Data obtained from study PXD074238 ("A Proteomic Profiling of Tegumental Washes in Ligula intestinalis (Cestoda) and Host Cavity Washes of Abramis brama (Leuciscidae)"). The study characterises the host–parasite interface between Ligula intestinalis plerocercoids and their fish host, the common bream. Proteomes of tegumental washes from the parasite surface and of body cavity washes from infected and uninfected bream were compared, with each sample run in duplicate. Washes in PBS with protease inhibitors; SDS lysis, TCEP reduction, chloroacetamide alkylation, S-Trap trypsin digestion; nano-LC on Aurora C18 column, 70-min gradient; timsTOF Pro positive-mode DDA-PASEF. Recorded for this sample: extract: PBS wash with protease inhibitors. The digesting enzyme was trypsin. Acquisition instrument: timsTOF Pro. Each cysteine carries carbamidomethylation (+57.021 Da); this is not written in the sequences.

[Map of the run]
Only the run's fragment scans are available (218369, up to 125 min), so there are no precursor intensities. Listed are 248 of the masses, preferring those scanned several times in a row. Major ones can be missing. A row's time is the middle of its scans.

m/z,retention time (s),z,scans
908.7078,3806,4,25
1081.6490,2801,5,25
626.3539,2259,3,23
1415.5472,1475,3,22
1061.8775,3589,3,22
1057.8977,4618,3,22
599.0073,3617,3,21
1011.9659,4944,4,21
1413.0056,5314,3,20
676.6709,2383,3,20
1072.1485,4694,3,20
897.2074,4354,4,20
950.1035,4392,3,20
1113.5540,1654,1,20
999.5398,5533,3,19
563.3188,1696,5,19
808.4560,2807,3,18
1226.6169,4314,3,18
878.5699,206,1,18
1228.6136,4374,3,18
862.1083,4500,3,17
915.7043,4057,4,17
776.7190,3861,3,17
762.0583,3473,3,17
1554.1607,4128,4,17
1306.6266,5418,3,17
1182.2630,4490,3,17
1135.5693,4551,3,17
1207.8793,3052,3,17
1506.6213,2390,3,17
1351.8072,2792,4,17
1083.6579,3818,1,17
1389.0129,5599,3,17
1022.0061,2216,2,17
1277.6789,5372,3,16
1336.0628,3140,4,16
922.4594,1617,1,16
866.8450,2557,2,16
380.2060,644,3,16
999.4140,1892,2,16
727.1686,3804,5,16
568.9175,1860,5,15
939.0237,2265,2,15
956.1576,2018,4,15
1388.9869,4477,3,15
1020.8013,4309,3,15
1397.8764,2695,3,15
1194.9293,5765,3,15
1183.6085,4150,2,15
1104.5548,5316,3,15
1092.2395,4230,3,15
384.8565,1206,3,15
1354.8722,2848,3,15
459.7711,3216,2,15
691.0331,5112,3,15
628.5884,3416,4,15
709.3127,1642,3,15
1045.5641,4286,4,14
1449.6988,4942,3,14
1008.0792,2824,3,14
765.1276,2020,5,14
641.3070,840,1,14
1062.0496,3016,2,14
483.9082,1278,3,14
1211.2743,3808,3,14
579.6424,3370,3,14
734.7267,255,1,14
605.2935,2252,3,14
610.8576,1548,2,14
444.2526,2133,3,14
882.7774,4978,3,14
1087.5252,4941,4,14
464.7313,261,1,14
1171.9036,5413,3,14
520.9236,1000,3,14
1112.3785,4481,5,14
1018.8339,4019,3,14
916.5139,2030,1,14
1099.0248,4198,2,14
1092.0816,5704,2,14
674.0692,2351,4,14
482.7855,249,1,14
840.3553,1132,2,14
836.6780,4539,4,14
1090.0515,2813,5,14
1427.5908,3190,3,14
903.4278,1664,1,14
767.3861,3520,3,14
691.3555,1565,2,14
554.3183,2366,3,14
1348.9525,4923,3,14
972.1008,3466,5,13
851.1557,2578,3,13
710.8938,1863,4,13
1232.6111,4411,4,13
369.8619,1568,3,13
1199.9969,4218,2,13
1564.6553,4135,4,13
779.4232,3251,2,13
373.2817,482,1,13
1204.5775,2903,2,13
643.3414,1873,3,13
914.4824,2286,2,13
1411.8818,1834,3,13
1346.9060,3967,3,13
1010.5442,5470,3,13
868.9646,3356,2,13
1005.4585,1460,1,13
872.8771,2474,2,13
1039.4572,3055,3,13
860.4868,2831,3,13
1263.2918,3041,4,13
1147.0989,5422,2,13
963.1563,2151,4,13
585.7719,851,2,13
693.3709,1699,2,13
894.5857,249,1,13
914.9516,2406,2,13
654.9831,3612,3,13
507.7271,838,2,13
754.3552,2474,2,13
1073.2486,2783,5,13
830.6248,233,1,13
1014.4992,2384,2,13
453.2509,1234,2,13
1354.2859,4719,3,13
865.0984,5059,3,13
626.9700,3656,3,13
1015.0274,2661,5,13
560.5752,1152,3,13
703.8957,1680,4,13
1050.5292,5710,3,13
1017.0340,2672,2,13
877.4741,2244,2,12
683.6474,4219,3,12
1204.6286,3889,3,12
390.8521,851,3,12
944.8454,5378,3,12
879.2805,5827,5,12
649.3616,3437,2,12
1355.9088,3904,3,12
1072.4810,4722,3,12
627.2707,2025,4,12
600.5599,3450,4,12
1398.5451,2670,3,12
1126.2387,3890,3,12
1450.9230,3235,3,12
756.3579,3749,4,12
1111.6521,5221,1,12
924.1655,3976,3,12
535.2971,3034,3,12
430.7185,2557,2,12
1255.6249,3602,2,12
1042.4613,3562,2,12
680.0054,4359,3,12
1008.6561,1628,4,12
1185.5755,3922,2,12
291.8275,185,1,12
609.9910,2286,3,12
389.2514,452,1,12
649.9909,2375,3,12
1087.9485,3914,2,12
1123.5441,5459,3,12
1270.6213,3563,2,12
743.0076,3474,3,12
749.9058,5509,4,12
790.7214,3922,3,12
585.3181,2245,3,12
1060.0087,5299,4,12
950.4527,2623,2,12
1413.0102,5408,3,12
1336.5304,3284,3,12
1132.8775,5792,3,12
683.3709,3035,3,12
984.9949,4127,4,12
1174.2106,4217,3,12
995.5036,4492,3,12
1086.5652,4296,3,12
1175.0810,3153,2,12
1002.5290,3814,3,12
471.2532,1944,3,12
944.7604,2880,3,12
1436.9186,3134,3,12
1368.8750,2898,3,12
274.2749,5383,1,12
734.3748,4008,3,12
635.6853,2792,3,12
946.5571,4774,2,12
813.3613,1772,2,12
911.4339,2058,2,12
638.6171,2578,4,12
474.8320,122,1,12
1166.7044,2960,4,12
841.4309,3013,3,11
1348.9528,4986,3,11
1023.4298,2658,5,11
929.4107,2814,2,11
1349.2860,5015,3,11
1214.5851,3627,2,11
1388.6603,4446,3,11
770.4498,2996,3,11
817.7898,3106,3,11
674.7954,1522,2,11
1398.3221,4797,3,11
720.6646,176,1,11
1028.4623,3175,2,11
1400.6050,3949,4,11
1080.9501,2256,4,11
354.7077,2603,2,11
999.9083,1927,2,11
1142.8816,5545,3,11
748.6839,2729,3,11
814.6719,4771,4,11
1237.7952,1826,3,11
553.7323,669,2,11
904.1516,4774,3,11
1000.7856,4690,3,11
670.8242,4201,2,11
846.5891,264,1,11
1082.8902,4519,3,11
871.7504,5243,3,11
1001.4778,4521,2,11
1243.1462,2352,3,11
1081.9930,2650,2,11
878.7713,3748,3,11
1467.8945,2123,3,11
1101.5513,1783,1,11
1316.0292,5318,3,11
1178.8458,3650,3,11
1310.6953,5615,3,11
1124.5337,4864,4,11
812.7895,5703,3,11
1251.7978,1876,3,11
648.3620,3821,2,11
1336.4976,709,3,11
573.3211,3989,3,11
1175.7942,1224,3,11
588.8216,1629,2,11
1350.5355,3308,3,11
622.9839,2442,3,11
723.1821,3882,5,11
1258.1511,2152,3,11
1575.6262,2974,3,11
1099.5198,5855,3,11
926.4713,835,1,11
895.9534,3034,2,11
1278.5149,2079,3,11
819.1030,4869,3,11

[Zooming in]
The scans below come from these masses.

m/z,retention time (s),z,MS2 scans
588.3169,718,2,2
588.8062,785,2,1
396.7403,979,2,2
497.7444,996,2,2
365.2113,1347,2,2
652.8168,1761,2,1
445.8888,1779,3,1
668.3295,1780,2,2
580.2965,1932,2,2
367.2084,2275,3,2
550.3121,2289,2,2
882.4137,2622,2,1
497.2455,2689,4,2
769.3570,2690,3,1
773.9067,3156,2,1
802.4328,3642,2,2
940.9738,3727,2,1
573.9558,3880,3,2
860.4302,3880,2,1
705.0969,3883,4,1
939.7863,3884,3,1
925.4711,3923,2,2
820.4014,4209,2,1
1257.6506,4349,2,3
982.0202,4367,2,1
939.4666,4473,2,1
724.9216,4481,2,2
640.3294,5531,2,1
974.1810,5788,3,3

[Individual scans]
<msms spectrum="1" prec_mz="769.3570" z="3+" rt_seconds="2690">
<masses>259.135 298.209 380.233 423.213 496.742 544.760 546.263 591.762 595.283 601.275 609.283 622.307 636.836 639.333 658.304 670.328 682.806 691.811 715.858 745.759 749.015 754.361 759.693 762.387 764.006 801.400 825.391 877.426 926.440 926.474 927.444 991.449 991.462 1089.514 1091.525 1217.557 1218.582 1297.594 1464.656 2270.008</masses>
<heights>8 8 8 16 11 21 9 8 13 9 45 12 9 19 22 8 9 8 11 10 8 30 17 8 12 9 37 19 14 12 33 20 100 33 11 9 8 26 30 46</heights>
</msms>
Best match: WVHPEIDNPEYTADSEIYK
Confidence in the match: 0.99
Assigned peaks:
991.462 b8
609.283 b10++
825.391 y7
1089.514 y9
754.361 y6
1297.594 y11-H2O
658.304 y11++
544.760 b9++
877.426 b7
639.333 y5
423.213 b3
926.440 y8
622.307 y5-NH3
1217.557 b10
762.387 b6

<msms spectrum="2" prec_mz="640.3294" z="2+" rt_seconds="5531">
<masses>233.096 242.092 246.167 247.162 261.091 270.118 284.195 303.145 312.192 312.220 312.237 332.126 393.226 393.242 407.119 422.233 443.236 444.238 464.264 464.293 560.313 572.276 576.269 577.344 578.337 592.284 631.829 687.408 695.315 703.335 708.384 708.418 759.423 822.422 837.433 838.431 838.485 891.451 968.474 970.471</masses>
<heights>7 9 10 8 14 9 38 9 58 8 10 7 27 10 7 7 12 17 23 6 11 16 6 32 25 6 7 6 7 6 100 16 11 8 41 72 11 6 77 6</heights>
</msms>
Best match: [Formyl]-LGLMEMIAFAR
Confidence in the match: 0.90
Assigned peaks:
708.384 y6
968.474 y8
312.192 b3
837.433 y7
284.195 a3
577.344 y5
393.226 y3
464.264 y4
572.276 b5
261.091 ME internal
443.236 b4
560.313 y5-NH3
233.096 ME-CO internal
631.829 prec-NH3++

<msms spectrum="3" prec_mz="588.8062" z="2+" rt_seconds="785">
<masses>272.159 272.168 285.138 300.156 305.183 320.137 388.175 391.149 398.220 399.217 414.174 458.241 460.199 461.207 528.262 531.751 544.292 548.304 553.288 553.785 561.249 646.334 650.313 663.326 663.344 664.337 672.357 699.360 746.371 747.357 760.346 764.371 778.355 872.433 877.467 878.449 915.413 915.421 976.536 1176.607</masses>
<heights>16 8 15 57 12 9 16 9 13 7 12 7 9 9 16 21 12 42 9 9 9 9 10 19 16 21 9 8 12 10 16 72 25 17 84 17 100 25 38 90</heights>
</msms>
Best match: AQ[Deamidated]VITDKDTGK
Confidence in the match: 0.99
Assigned peaks:
1176.607 prec
877.467 y8
764.371 y7
300.156 b3
548.304 y5
976.536 y9
663.326 y6
872.433 b8
272.159 a3
305.183 y3
746.371 y7-H2O
544.292 y10-H2O++
747.357 y7-NH3
553.785 y10++ iso1
553.288 y10++

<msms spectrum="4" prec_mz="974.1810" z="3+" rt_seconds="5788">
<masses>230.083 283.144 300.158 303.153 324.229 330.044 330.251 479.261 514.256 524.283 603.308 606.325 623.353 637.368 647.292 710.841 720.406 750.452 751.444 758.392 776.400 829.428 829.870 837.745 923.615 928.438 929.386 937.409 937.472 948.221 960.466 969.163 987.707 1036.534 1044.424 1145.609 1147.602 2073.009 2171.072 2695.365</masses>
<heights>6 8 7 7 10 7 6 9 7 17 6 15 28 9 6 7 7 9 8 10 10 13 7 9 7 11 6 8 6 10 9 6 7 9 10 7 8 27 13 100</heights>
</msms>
Best match: ILPANQIVPTAEETWLALMAIMEHTK
Confidence in the match: 0.90
Assigned peaks:
2171.072 y19
829.428 y7
324.229 b3
758.392 y6
960.466 y8
750.452 b7
637.368 b6
514.256 y4
937.472 y16++

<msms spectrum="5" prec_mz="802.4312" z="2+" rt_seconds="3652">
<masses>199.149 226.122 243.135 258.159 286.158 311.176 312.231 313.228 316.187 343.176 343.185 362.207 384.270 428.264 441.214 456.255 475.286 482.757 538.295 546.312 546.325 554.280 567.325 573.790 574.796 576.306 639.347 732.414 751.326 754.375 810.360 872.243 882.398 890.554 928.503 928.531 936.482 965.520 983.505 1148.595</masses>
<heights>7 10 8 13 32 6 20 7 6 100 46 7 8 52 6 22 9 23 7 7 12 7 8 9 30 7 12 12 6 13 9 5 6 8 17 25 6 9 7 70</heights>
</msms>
Best match: VWGIPSPIDTVYTR
Confidence in the match: 0.99
Assigned peaks:
343.176 b3
1148.595 y10
428.264 a4
286.158 b2
574.796 y10++
482.757 y8++
456.255 b4
258.159 a2
754.375 y6
639.347 y5
965.520 b9
538.295 y4

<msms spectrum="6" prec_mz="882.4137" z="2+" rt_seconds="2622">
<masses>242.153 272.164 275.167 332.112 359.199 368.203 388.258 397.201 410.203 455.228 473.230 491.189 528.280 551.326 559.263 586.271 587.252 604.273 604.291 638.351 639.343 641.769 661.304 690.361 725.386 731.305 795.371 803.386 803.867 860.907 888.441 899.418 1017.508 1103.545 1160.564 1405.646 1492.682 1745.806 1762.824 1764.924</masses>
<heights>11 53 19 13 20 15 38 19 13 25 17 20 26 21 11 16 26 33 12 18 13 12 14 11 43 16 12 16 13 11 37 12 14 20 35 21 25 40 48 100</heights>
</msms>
Best match: SALSNMGSQYSSYLQK
Confidence in the match: 0.99
Assigned peaks:
272.164 b3
725.386 y6
388.258 y3
888.441 y7
1160.564 y10
604.273 b6
587.252 b6-NH3
455.228 b5-H2O
1492.682 y13
551.326 y4
1405.646 y12
359.199 b4
1103.545 y9
275.167 y2
638.351 y5
473.230 b5
586.271 b6-H2O
731.305 b8-NH3
803.386 y14++
661.304 b7
242.153 LQ internal

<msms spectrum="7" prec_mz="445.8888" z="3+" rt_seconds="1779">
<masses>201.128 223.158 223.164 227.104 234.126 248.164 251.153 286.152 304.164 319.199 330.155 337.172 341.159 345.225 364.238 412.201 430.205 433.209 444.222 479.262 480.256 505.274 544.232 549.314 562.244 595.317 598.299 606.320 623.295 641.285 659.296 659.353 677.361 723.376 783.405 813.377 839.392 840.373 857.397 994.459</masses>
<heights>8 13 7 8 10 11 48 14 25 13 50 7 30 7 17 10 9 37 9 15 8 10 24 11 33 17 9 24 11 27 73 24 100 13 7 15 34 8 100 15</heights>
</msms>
Best match: DLLHPTPEEER
Confidence in the match: 0.99
Assigned peaks:
677.361 b6
857.397 y7
659.296 y5
330.155 y5++
433.209 y3
839.392 y7-H2O
562.244 y4
641.285 y5-H2O
304.164 y2
544.232 y4-H2O
659.353 b6-H2O
994.459 y8
479.262 b4
286.152 y2-H2O
227.104 PE internal
840.373 y7-NH3

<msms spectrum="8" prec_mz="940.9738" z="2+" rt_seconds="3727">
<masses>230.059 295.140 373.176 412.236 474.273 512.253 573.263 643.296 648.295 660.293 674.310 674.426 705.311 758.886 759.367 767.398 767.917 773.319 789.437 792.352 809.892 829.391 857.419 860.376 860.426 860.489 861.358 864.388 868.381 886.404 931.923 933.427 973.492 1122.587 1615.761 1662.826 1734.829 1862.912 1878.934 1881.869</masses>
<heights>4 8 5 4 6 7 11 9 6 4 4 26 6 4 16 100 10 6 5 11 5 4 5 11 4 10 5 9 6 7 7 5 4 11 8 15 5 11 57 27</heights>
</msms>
Best match: FAEPQSVDFADPAFLVK
Confidence in the match: 0.99
Assigned peaks:
767.398 y14++
674.426 y6
759.367 b7
1662.826 y15
573.263 b5
1122.587 y10
860.489 y8
1734.829 b16
789.437 y7
674.310 PQSVDF internal
660.293 b6
758.886 y14-NH3++

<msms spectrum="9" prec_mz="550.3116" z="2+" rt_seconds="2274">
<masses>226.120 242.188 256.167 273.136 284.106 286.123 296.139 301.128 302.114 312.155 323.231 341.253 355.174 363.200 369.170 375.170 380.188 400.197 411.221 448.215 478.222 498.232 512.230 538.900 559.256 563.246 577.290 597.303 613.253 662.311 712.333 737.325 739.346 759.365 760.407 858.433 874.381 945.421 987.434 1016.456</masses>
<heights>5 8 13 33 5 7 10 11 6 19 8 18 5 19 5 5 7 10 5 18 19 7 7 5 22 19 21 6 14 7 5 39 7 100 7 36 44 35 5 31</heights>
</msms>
Best match: IKVPVDWDK
Confidence in the match: 0.99
Assigned peaks:
759.365 y6
858.433 y7
563.246 y4
312.155 PVD internal
341.253 b3
448.215 y3
242.188 b2
662.311 y5
380.188 y6++
498.232 PVDW internal
411.221 VPVD internal

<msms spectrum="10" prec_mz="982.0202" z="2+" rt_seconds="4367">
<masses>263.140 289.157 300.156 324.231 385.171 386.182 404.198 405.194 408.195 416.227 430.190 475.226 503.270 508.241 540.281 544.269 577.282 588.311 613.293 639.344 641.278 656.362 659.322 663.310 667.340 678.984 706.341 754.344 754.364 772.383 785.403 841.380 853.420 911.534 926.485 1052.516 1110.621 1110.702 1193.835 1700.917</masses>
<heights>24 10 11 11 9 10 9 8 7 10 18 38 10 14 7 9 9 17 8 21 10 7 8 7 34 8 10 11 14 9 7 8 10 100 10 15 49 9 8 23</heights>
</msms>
Best match: VYIGSFWAQPLLIADNR
Confidence in the match: 0.90
Assigned peaks:
911.534 y8
1110.621 y10
475.226 y4
667.340 b6
263.140 b2
1700.917 y15
588.311 y5
1052.516 b9
300.156 IAD internal
289.157 y2
386.182 y3-H2O
853.420 b7
405.194 FWA internal
785.403 y14-H2O++

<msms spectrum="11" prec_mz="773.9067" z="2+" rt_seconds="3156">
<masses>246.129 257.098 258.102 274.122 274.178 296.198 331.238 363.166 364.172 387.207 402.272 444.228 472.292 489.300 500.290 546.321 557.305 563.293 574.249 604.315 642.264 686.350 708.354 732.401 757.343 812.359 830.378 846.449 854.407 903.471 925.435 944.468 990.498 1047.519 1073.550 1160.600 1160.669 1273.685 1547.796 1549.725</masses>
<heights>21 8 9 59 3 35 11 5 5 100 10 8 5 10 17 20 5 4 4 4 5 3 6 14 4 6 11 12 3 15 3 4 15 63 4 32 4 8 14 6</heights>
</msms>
Best match: ICIIGSGNWGSAIAK
Confidence in the match: 0.99
Assigned peaks:
387.207 b3
1047.519 y11
274.122 b2
1160.600 y12
246.129 a2
546.321 y6
500.290 b4
903.471 y9
990.498 y10
732.401 y7
846.449 y8
331.238 y3
489.300 y5
402.272 y4
1273.685 y13
444.228 CIIG internal
708.354 y14-H2O++
472.292 a4
557.305 b5

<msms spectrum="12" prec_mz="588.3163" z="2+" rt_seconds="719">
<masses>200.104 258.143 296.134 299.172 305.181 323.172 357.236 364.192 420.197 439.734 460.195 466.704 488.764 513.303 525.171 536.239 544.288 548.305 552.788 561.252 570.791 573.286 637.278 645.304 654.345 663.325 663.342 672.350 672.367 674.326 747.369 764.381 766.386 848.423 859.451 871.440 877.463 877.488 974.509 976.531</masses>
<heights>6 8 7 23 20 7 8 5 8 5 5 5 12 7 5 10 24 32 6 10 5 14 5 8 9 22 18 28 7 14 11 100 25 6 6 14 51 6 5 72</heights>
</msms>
Relative to scan 3, this peptide measures about 0.98 Da lighter. Shared peaks include that scan's y3, y5, y6, y7, y8 and y9. Shifted by that mass, divided by the ion's charge: that scan's b3 to 299.172, b8 to 871.440, y10++ to 552.788.
Best match: AQVITDKDTGK
Confidence in the match: 0.99
Assigned peaks:
764.381 y7
976.531 y9
877.463 y8
548.305 y5
544.288 y10-NH3++
299.172 b3
663.325 y6
305.181 y3
871.440 b8
488.764 y9++
513.303 b5
859.451 y8-H2O
552.788 y10++
200.104 b2

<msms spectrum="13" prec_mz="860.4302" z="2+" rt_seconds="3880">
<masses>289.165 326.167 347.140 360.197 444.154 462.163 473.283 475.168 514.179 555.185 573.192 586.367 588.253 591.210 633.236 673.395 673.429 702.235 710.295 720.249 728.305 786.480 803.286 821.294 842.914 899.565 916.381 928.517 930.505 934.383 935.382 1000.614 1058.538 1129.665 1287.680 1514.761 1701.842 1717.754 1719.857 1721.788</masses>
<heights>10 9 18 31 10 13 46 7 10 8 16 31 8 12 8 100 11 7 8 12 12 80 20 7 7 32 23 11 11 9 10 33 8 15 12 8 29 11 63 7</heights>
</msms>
Best match: GMGTDEETIISILANR
Confidence in the match: 0.99
Assigned peaks:
673.395 y6
786.480 y7
1719.857 prec
473.283 y4
1000.614 y9
899.565 y8
586.367 y5
360.197 y3
916.381 b9-H2O
803.286 b8-H2O
347.140 b4
573.192 b6-H2O
1129.665 y10
462.163 b5
591.210 b6
720.249 b7
444.154 b5-H2O
935.382 b9 iso1
289.165 y2
934.383 b9
1514.761 y14-NH3
475.168 TDEE internal
821.294 b8
702.235 b7-H2O

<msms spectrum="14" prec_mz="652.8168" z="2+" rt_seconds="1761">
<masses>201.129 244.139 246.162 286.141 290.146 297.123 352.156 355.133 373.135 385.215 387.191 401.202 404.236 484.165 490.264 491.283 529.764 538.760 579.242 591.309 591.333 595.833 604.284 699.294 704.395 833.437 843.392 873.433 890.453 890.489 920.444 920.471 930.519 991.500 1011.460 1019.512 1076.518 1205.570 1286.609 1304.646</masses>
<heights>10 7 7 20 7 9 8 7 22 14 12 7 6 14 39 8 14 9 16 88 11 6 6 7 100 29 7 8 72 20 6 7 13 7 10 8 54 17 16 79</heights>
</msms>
Best match: VEGEGELTSIDR
Confidence in the match: 0.99
Assigned peaks:
704.395 y6
591.309 y5
890.453 y8
1076.518 y10
490.264 y4
833.437 y7
373.135 EGEG internal
286.141 b3
1205.570 y11
385.215 y3-H2O
529.764 y10-H2O++
538.760 y10++
1019.512 y9
873.433 y8-NH3
290.146 y2
401.202 GELT internal

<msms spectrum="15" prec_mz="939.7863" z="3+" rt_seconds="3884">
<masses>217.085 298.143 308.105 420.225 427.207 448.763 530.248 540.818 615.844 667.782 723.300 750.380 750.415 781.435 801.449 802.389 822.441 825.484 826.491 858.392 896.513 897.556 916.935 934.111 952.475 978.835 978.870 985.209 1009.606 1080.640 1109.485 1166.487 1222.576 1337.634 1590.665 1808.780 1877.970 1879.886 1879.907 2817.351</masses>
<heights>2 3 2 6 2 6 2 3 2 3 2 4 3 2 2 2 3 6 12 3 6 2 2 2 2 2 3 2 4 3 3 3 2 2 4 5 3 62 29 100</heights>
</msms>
Best match: LSDVDRDGMLDDEEFALASHLIEVK
Confidence in the match: 0.90
Assigned peaks:
2817.351 prec
825.484 y7
448.763 y8++
896.513 y8
1808.780 b16
1009.606 y9
1590.665 b14
1080.640 y10
858.392 b8
298.143 b3-H2O
540.818 y10++
530.248 b5
934.111 prec-NH3+++

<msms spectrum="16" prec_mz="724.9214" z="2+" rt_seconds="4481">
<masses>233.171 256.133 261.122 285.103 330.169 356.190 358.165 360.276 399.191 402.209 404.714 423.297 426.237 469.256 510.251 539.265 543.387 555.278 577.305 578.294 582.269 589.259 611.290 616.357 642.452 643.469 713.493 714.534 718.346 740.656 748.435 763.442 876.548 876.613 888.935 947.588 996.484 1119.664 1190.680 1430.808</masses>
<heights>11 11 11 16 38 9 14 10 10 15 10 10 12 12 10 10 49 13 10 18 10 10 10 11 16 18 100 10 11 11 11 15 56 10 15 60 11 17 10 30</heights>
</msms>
Best match: SIEATAYAVLALVK
Confidence in the match: 0.90
Assigned peaks:
713.493 y7
947.588 y9
876.548 y8
543.387 y5
330.169 b3
1119.664 y11
642.452 y6
555.278 b6-H2O
718.346 b7-H2O
616.357 y12-NH3++

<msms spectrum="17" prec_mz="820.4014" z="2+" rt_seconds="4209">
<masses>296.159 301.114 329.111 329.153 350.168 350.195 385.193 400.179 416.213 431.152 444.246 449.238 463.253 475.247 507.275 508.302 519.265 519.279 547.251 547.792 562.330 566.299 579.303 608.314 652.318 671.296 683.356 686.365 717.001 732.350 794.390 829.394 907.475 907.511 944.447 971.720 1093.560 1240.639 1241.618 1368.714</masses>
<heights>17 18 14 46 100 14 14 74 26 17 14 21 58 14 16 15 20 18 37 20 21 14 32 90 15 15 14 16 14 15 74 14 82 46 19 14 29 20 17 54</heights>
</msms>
Best match: VDNAFWLWTFQGR
Confidence in the match: 0.99
Assigned peaks:
608.314 y5
907.475 y7
400.179 b4
794.390 y6
547.251 b5
1093.560 y8
1240.639 y9
301.114 DNA internal
507.275 y4
829.394 b7-NH3

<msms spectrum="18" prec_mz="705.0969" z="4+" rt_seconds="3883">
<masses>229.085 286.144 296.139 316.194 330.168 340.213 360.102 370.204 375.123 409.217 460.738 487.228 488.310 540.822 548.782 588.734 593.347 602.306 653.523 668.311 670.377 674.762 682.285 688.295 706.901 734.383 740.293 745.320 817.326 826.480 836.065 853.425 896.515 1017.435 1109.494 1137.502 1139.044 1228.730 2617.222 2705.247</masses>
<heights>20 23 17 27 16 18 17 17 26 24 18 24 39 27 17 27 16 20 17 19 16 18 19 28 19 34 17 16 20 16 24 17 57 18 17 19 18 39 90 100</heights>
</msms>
Best match: LSDVDRDGMLDDEEFALASHLIEVK
Confidence in the match: 0.60
Assigned peaks:
2617.222 y23
896.515 y8
488.310 y4
734.383 y13-H2O++
540.822 y10++
409.217 LASH internal
360.102 DDE internal
670.377 y12-NH3++

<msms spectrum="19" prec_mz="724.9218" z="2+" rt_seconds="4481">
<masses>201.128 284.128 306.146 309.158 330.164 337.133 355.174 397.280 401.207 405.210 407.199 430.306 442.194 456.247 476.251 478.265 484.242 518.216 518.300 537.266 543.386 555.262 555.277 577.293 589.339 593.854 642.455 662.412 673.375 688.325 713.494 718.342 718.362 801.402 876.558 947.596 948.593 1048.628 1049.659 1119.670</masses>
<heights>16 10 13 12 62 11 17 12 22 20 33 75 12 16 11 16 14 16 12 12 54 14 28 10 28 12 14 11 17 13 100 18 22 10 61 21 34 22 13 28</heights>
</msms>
The same precursor as scan 16 and at about the same time. The peaks in common include scan 16's b3, y5, y6, y7, y8, y9 and y11.
Best match: SIEATAYAVLALVK
Confidence in the match: 0.99
Assigned peaks:
713.494 y7
430.306 y4
330.164 b3
876.558 y8
543.386 y5
555.277 b6-H2O
1119.670 y11
401.207 b4
1048.628 y10
947.596 y9
718.342 b7-H2O
484.242 b5-H2O
642.455 y6
306.146 AYA internal
397.280 VLAL internal

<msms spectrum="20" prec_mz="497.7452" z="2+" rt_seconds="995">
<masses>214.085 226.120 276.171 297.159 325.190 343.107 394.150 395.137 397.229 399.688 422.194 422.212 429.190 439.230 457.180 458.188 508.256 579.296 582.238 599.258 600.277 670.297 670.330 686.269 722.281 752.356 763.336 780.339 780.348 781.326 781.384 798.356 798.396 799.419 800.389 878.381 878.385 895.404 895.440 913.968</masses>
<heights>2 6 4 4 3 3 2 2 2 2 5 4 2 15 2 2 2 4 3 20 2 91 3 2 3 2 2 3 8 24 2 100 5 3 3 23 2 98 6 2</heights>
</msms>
Best match: VPQACYTR
Confidence in the match: 0.99
Assigned peaks:
798.356 y6
895.404 y7
670.297 y5
781.326 y6-NH3
878.381 y7-NH3
599.258 y4
439.230 y3
780.348 y6-H2O
226.120 PQ internal
276.171 y2
422.212 y3-NH3
325.190 b3
582.238 y4-NH3
395.137 ACY internal
399.688 y6++

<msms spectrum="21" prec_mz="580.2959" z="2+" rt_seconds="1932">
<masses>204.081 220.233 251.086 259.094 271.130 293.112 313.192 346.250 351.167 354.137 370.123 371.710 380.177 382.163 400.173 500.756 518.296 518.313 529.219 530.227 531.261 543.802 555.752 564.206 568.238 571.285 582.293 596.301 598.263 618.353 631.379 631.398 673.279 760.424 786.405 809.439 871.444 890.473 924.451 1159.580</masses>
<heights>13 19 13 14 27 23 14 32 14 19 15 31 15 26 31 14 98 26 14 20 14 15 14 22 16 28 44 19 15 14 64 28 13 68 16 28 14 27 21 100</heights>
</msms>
Best match: [Formyl]-IEEELGDKAK
Confidence in the match: 0.85
Assigned peaks:
518.296 y5
760.424 y7
631.379 y6
346.250 y3
400.173 b3
371.710 y7-H2O++
271.130 b2
382.163 b3-H2O
500.756 y9-H2O++
259.094 EE internal
529.219 b4

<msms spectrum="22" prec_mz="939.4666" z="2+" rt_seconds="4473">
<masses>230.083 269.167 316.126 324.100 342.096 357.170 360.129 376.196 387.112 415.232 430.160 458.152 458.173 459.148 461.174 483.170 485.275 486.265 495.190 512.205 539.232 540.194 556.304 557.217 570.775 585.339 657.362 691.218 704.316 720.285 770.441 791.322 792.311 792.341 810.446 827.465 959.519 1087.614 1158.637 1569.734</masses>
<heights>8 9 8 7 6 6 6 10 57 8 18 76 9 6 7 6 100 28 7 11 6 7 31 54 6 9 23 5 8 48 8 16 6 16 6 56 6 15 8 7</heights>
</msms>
Best match: [Formyl]-EDNAVYAFLGLTAPPGSK
Confidence in the match: 0.90
Assigned peaks:
485.275 y5
458.152 b4
387.112 b3
827.465 y9
557.217 b5
720.285 b6
556.304 y6
657.362 y7
430.160 a4
791.322 b7
1087.614 y11
1158.637 y12
770.441 y8
540.194 b5-NH3
1569.734 b15-H2O
810.446 y9-NH3

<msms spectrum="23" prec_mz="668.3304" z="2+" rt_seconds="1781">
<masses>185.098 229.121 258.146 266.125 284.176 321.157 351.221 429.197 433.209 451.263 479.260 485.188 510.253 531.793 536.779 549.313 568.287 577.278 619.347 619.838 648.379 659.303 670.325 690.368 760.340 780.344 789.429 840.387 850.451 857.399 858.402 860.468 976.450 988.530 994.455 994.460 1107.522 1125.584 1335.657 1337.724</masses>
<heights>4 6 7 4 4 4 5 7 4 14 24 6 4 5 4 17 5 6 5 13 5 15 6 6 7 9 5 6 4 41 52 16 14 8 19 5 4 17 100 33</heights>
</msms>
Same neutral mass as scan 7, in a different charge state and at about the same time. Shared peaks include scan 7's b4, y3, y5, y7 and y8.
Best match: DLLHPTPEEER
Confidence in the match: 0.99
Assigned peaks:
1335.657 prec
857.399 y7
479.260 b4
659.303 y5
451.263 a4
976.450 y8-H2O
429.197 y7++
760.340 y6
485.188 PEEE internal
840.387 y7-NH3
229.121 b2
994.460 y8
1107.522 y9
433.209 y3

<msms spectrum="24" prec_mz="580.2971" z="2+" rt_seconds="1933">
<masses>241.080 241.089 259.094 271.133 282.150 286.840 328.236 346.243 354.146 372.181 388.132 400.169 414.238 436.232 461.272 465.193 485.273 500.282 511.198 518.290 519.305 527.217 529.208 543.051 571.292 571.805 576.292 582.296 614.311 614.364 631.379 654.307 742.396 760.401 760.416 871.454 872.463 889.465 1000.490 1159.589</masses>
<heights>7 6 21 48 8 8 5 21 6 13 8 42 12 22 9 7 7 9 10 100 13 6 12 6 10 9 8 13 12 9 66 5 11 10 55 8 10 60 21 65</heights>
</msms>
The same precursor as scan 21 and at about the same time. Recurring here: scan 21's b2, b3, b4, y3, y5, y6 and y7.
Best match: [Formyl]-IEEELGDKAK
Confidence in the match: 0.90
Assigned peaks:
518.290 y5
631.379 y6
889.465 y8
760.416 y7
271.133 b2
400.169 b3
436.232 y8-H2O++
346.243 y3
259.094 EE internal
1000.490 y9-H2O
372.181 a3
529.208 b4
742.396 y7-H2O
571.292 prec-H2O++
511.198 b4-H2O
500.282 y5-H2O
461.272 y4
388.132 EEE internal
871.454 y8-H2O
241.080 EE-H2O internal

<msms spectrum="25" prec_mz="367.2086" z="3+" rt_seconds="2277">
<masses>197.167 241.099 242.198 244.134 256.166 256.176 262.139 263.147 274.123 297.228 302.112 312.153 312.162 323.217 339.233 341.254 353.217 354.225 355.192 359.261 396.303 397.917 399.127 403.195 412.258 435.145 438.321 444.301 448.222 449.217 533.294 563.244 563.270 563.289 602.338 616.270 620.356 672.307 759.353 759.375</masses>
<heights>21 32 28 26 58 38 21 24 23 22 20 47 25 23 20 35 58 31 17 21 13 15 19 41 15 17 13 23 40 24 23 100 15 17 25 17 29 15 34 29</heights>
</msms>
The same neutral mass as scan 9, at another charge and at about the same time. Recurring here: scan 9's b3, y3, y4 and y6.
Best match: IKVPVDWDK
Confidence in the match: 0.95
Assigned peaks:
563.244 y4
312.153 PVD internal
448.222 y3
341.254 b3
759.375 y6
244.134 y2-H2O
262.139 y2

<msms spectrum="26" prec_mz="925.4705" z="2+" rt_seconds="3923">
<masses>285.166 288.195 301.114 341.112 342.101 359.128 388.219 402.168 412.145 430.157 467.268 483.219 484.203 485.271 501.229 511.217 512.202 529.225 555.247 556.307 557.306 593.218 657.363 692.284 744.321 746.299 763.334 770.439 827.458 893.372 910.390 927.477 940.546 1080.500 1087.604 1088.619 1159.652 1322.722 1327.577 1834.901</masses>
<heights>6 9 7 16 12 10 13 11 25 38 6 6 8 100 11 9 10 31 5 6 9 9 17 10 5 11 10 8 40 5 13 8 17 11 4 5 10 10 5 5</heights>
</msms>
Relative to scan 22, this peptide measures about 27.99 Da lighter. The peaks in common include scan 22's y5, y6, y7, y8, y9 and y11. Moved by the same mass: scan 22's b4 to 430.157, b5 to 529.225, b6 to 692.284, b7 to 763.334.
Best match: EDNAVYAFLGLTAPPGSK
Confidence in the match: 0.99
Assigned peaks:
485.271 y5
827.458 y9
430.157 b4
529.225 b5
412.145 b4-H2O
940.546 y10
657.363 y7
341.112 b3-H2O
910.390 b8
388.219 y4
746.299 b7-NH3
501.229 a5
1080.500 b10
763.334 b7
512.202 b5-NH3
692.284 b6
511.217 b5-H2O
770.439 y8
301.114 DNA internal
556.307 y6
893.372 b8-NH3
1087.604 y11

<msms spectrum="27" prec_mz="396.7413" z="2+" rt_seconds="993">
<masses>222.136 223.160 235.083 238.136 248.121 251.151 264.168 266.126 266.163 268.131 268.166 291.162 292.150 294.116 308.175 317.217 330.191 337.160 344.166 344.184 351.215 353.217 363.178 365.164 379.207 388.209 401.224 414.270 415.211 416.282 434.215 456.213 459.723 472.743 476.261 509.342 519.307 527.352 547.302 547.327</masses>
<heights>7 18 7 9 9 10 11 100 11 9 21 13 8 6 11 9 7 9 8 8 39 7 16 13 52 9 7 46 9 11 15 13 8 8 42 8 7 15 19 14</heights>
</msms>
Best match: AGHLPAVK
Confidence in the match: 0.90
Assigned peaks:
266.126 b3
379.207 b4
414.270 y4
476.261 b5
351.215 a4
268.166 PAV internal
547.302 b6
527.352 y5
251.151 HL internal
317.217 y3
519.307 a6

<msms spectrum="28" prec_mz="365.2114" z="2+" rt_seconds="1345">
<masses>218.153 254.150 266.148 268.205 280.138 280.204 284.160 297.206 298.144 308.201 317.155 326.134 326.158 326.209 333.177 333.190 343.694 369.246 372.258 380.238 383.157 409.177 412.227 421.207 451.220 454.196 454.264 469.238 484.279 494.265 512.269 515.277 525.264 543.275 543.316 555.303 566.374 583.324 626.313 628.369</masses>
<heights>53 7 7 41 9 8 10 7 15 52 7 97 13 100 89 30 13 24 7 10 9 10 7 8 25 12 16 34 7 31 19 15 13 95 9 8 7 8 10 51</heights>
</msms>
Best match: TLS[Dehydrated]IDAK
Confidence in the match: 0.85
Assigned peaks:
333.177 y3
218.153 y2
628.369 y6
494.265 b5-H2O
512.269 b5
515.277 y5
284.160 b3
266.148 b3-H2O
484.279 a5

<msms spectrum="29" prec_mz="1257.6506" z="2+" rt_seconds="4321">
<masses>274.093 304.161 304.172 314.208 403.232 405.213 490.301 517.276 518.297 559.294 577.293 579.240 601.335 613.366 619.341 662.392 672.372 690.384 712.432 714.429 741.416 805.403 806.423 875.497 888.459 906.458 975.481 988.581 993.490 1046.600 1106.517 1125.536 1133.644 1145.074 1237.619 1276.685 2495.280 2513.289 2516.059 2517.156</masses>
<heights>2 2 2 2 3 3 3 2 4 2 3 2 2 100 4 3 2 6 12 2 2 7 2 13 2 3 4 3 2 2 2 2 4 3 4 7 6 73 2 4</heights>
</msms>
Best match: LLSGFTADTSALGT[Dehydrated]SSGTYVSLVER
Confidence in the match: 0.10
Competing matches: LLSGFTADTSALGTSSGT[Dehydrated]YVSLVER (confidence 0.10); LLSGFTADTSALGTS[Dehydrated]SGTYVSLVER (confidence 0.05); LLSGFTADTSALGTSS[Dehydrated]GTYVSLVER (confidence 0.05)
Assigned peaks (best match):
805.403 b8
690.384 b7
518.297 b5
975.481 b10-H2O
619.341 b6
906.458 b9
403.232 y3
662.392 a7
490.301 a5
601.335 b6-H2O
993.490 b10
314.208 b3
672.372 b7-H2O
304.161 y2
888.459 b9-H2O

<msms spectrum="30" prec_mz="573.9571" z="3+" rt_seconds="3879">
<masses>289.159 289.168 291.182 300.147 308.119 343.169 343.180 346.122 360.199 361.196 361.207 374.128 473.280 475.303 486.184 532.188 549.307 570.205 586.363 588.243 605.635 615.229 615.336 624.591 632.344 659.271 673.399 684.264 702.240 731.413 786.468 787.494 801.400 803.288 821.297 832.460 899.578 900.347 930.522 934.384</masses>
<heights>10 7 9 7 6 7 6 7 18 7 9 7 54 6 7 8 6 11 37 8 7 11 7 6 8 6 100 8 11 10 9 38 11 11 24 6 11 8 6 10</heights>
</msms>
The same neutral mass as scan 13, in a different charge state and at about the same time. The peaks in common include that scan's b9, y2, y3, y4, y5, y6, y7 and y8.
Best match: GMGTDEETIISILANR
Confidence in the match: 0.90
Assigned peaks:
673.399 y6
473.280 y4
586.363 y5
821.297 b8
360.199 y3
899.578 y8
702.240 b7-H2O
803.288 b8-H2O
934.384 b9
289.159 y2
786.468 y7
343.169 y3-NH3
346.122 TDE internal

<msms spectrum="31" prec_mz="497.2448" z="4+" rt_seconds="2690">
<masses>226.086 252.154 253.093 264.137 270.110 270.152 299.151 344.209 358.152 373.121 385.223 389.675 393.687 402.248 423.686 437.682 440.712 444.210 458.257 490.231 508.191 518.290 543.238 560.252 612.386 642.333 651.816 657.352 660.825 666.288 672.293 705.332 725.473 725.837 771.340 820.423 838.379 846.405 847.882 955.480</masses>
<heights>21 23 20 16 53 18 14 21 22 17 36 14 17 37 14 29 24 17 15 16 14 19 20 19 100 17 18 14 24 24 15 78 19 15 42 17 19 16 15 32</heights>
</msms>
Best match: FINQYHIDHLGMDINR
Confidence in the match: 0.90
Assigned peaks:
705.332 y6
402.248 y3
385.223 y3-NH3
955.480 y8
660.825 y11++
651.816 y11-H2O++
393.687 b6-NH3++

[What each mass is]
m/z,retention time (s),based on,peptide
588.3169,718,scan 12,AQVITDKDTGK
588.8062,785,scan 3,AQ[Deamidated]VITDKDTGK
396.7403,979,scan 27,AGHLPAVK
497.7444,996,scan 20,VPQACYTR
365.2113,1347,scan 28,TLS[Dehydrated]IDAK
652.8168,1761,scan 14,VEGEGELTSIDR
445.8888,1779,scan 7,DLLHPTPEEER
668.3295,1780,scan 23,DLLHPTPEEER
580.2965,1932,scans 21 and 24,[Formyl]-IEEELGDKAK
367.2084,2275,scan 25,IKVPVDWDK
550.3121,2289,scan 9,IKVPVDWDK
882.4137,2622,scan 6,SALSNMGSQYSSYLQK
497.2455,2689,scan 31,FINQYHIDHLGMDINR
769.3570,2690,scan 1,WVHPEIDNPEYTADSEIYK
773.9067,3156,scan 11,ICIIGSGNWGSAIAK
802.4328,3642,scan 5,VWGIPSPIDTVYTR
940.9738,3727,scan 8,FAEPQSVDFADPAFLVK
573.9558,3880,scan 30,GMGTDEETIISILANR
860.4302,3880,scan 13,GMGTDEETIISILANR
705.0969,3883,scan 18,LSDVDRDGMLDDEEFALASHLIEVK (uncertain)
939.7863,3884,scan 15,LSDVDRDGMLDDEEFALASHLIEVK
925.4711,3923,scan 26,EDNAVYAFLGLTAPPGSK
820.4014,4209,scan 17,VDNAFWLWTFQGR
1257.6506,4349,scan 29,LLSGFTADTSALGT[Dehydrated]SSGTYVSLVER (only a guess)
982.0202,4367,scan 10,VYIGSFWAQPLLIADNR
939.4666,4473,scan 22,[Formyl]-EDNAVYAFLGLTAPPGSK
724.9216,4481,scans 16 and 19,SIEATAYAVLALVK
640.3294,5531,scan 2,[Formyl]-LGLMEMIAFAR
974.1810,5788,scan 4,ILPANQIVPTAEETWLALMAIMEHTK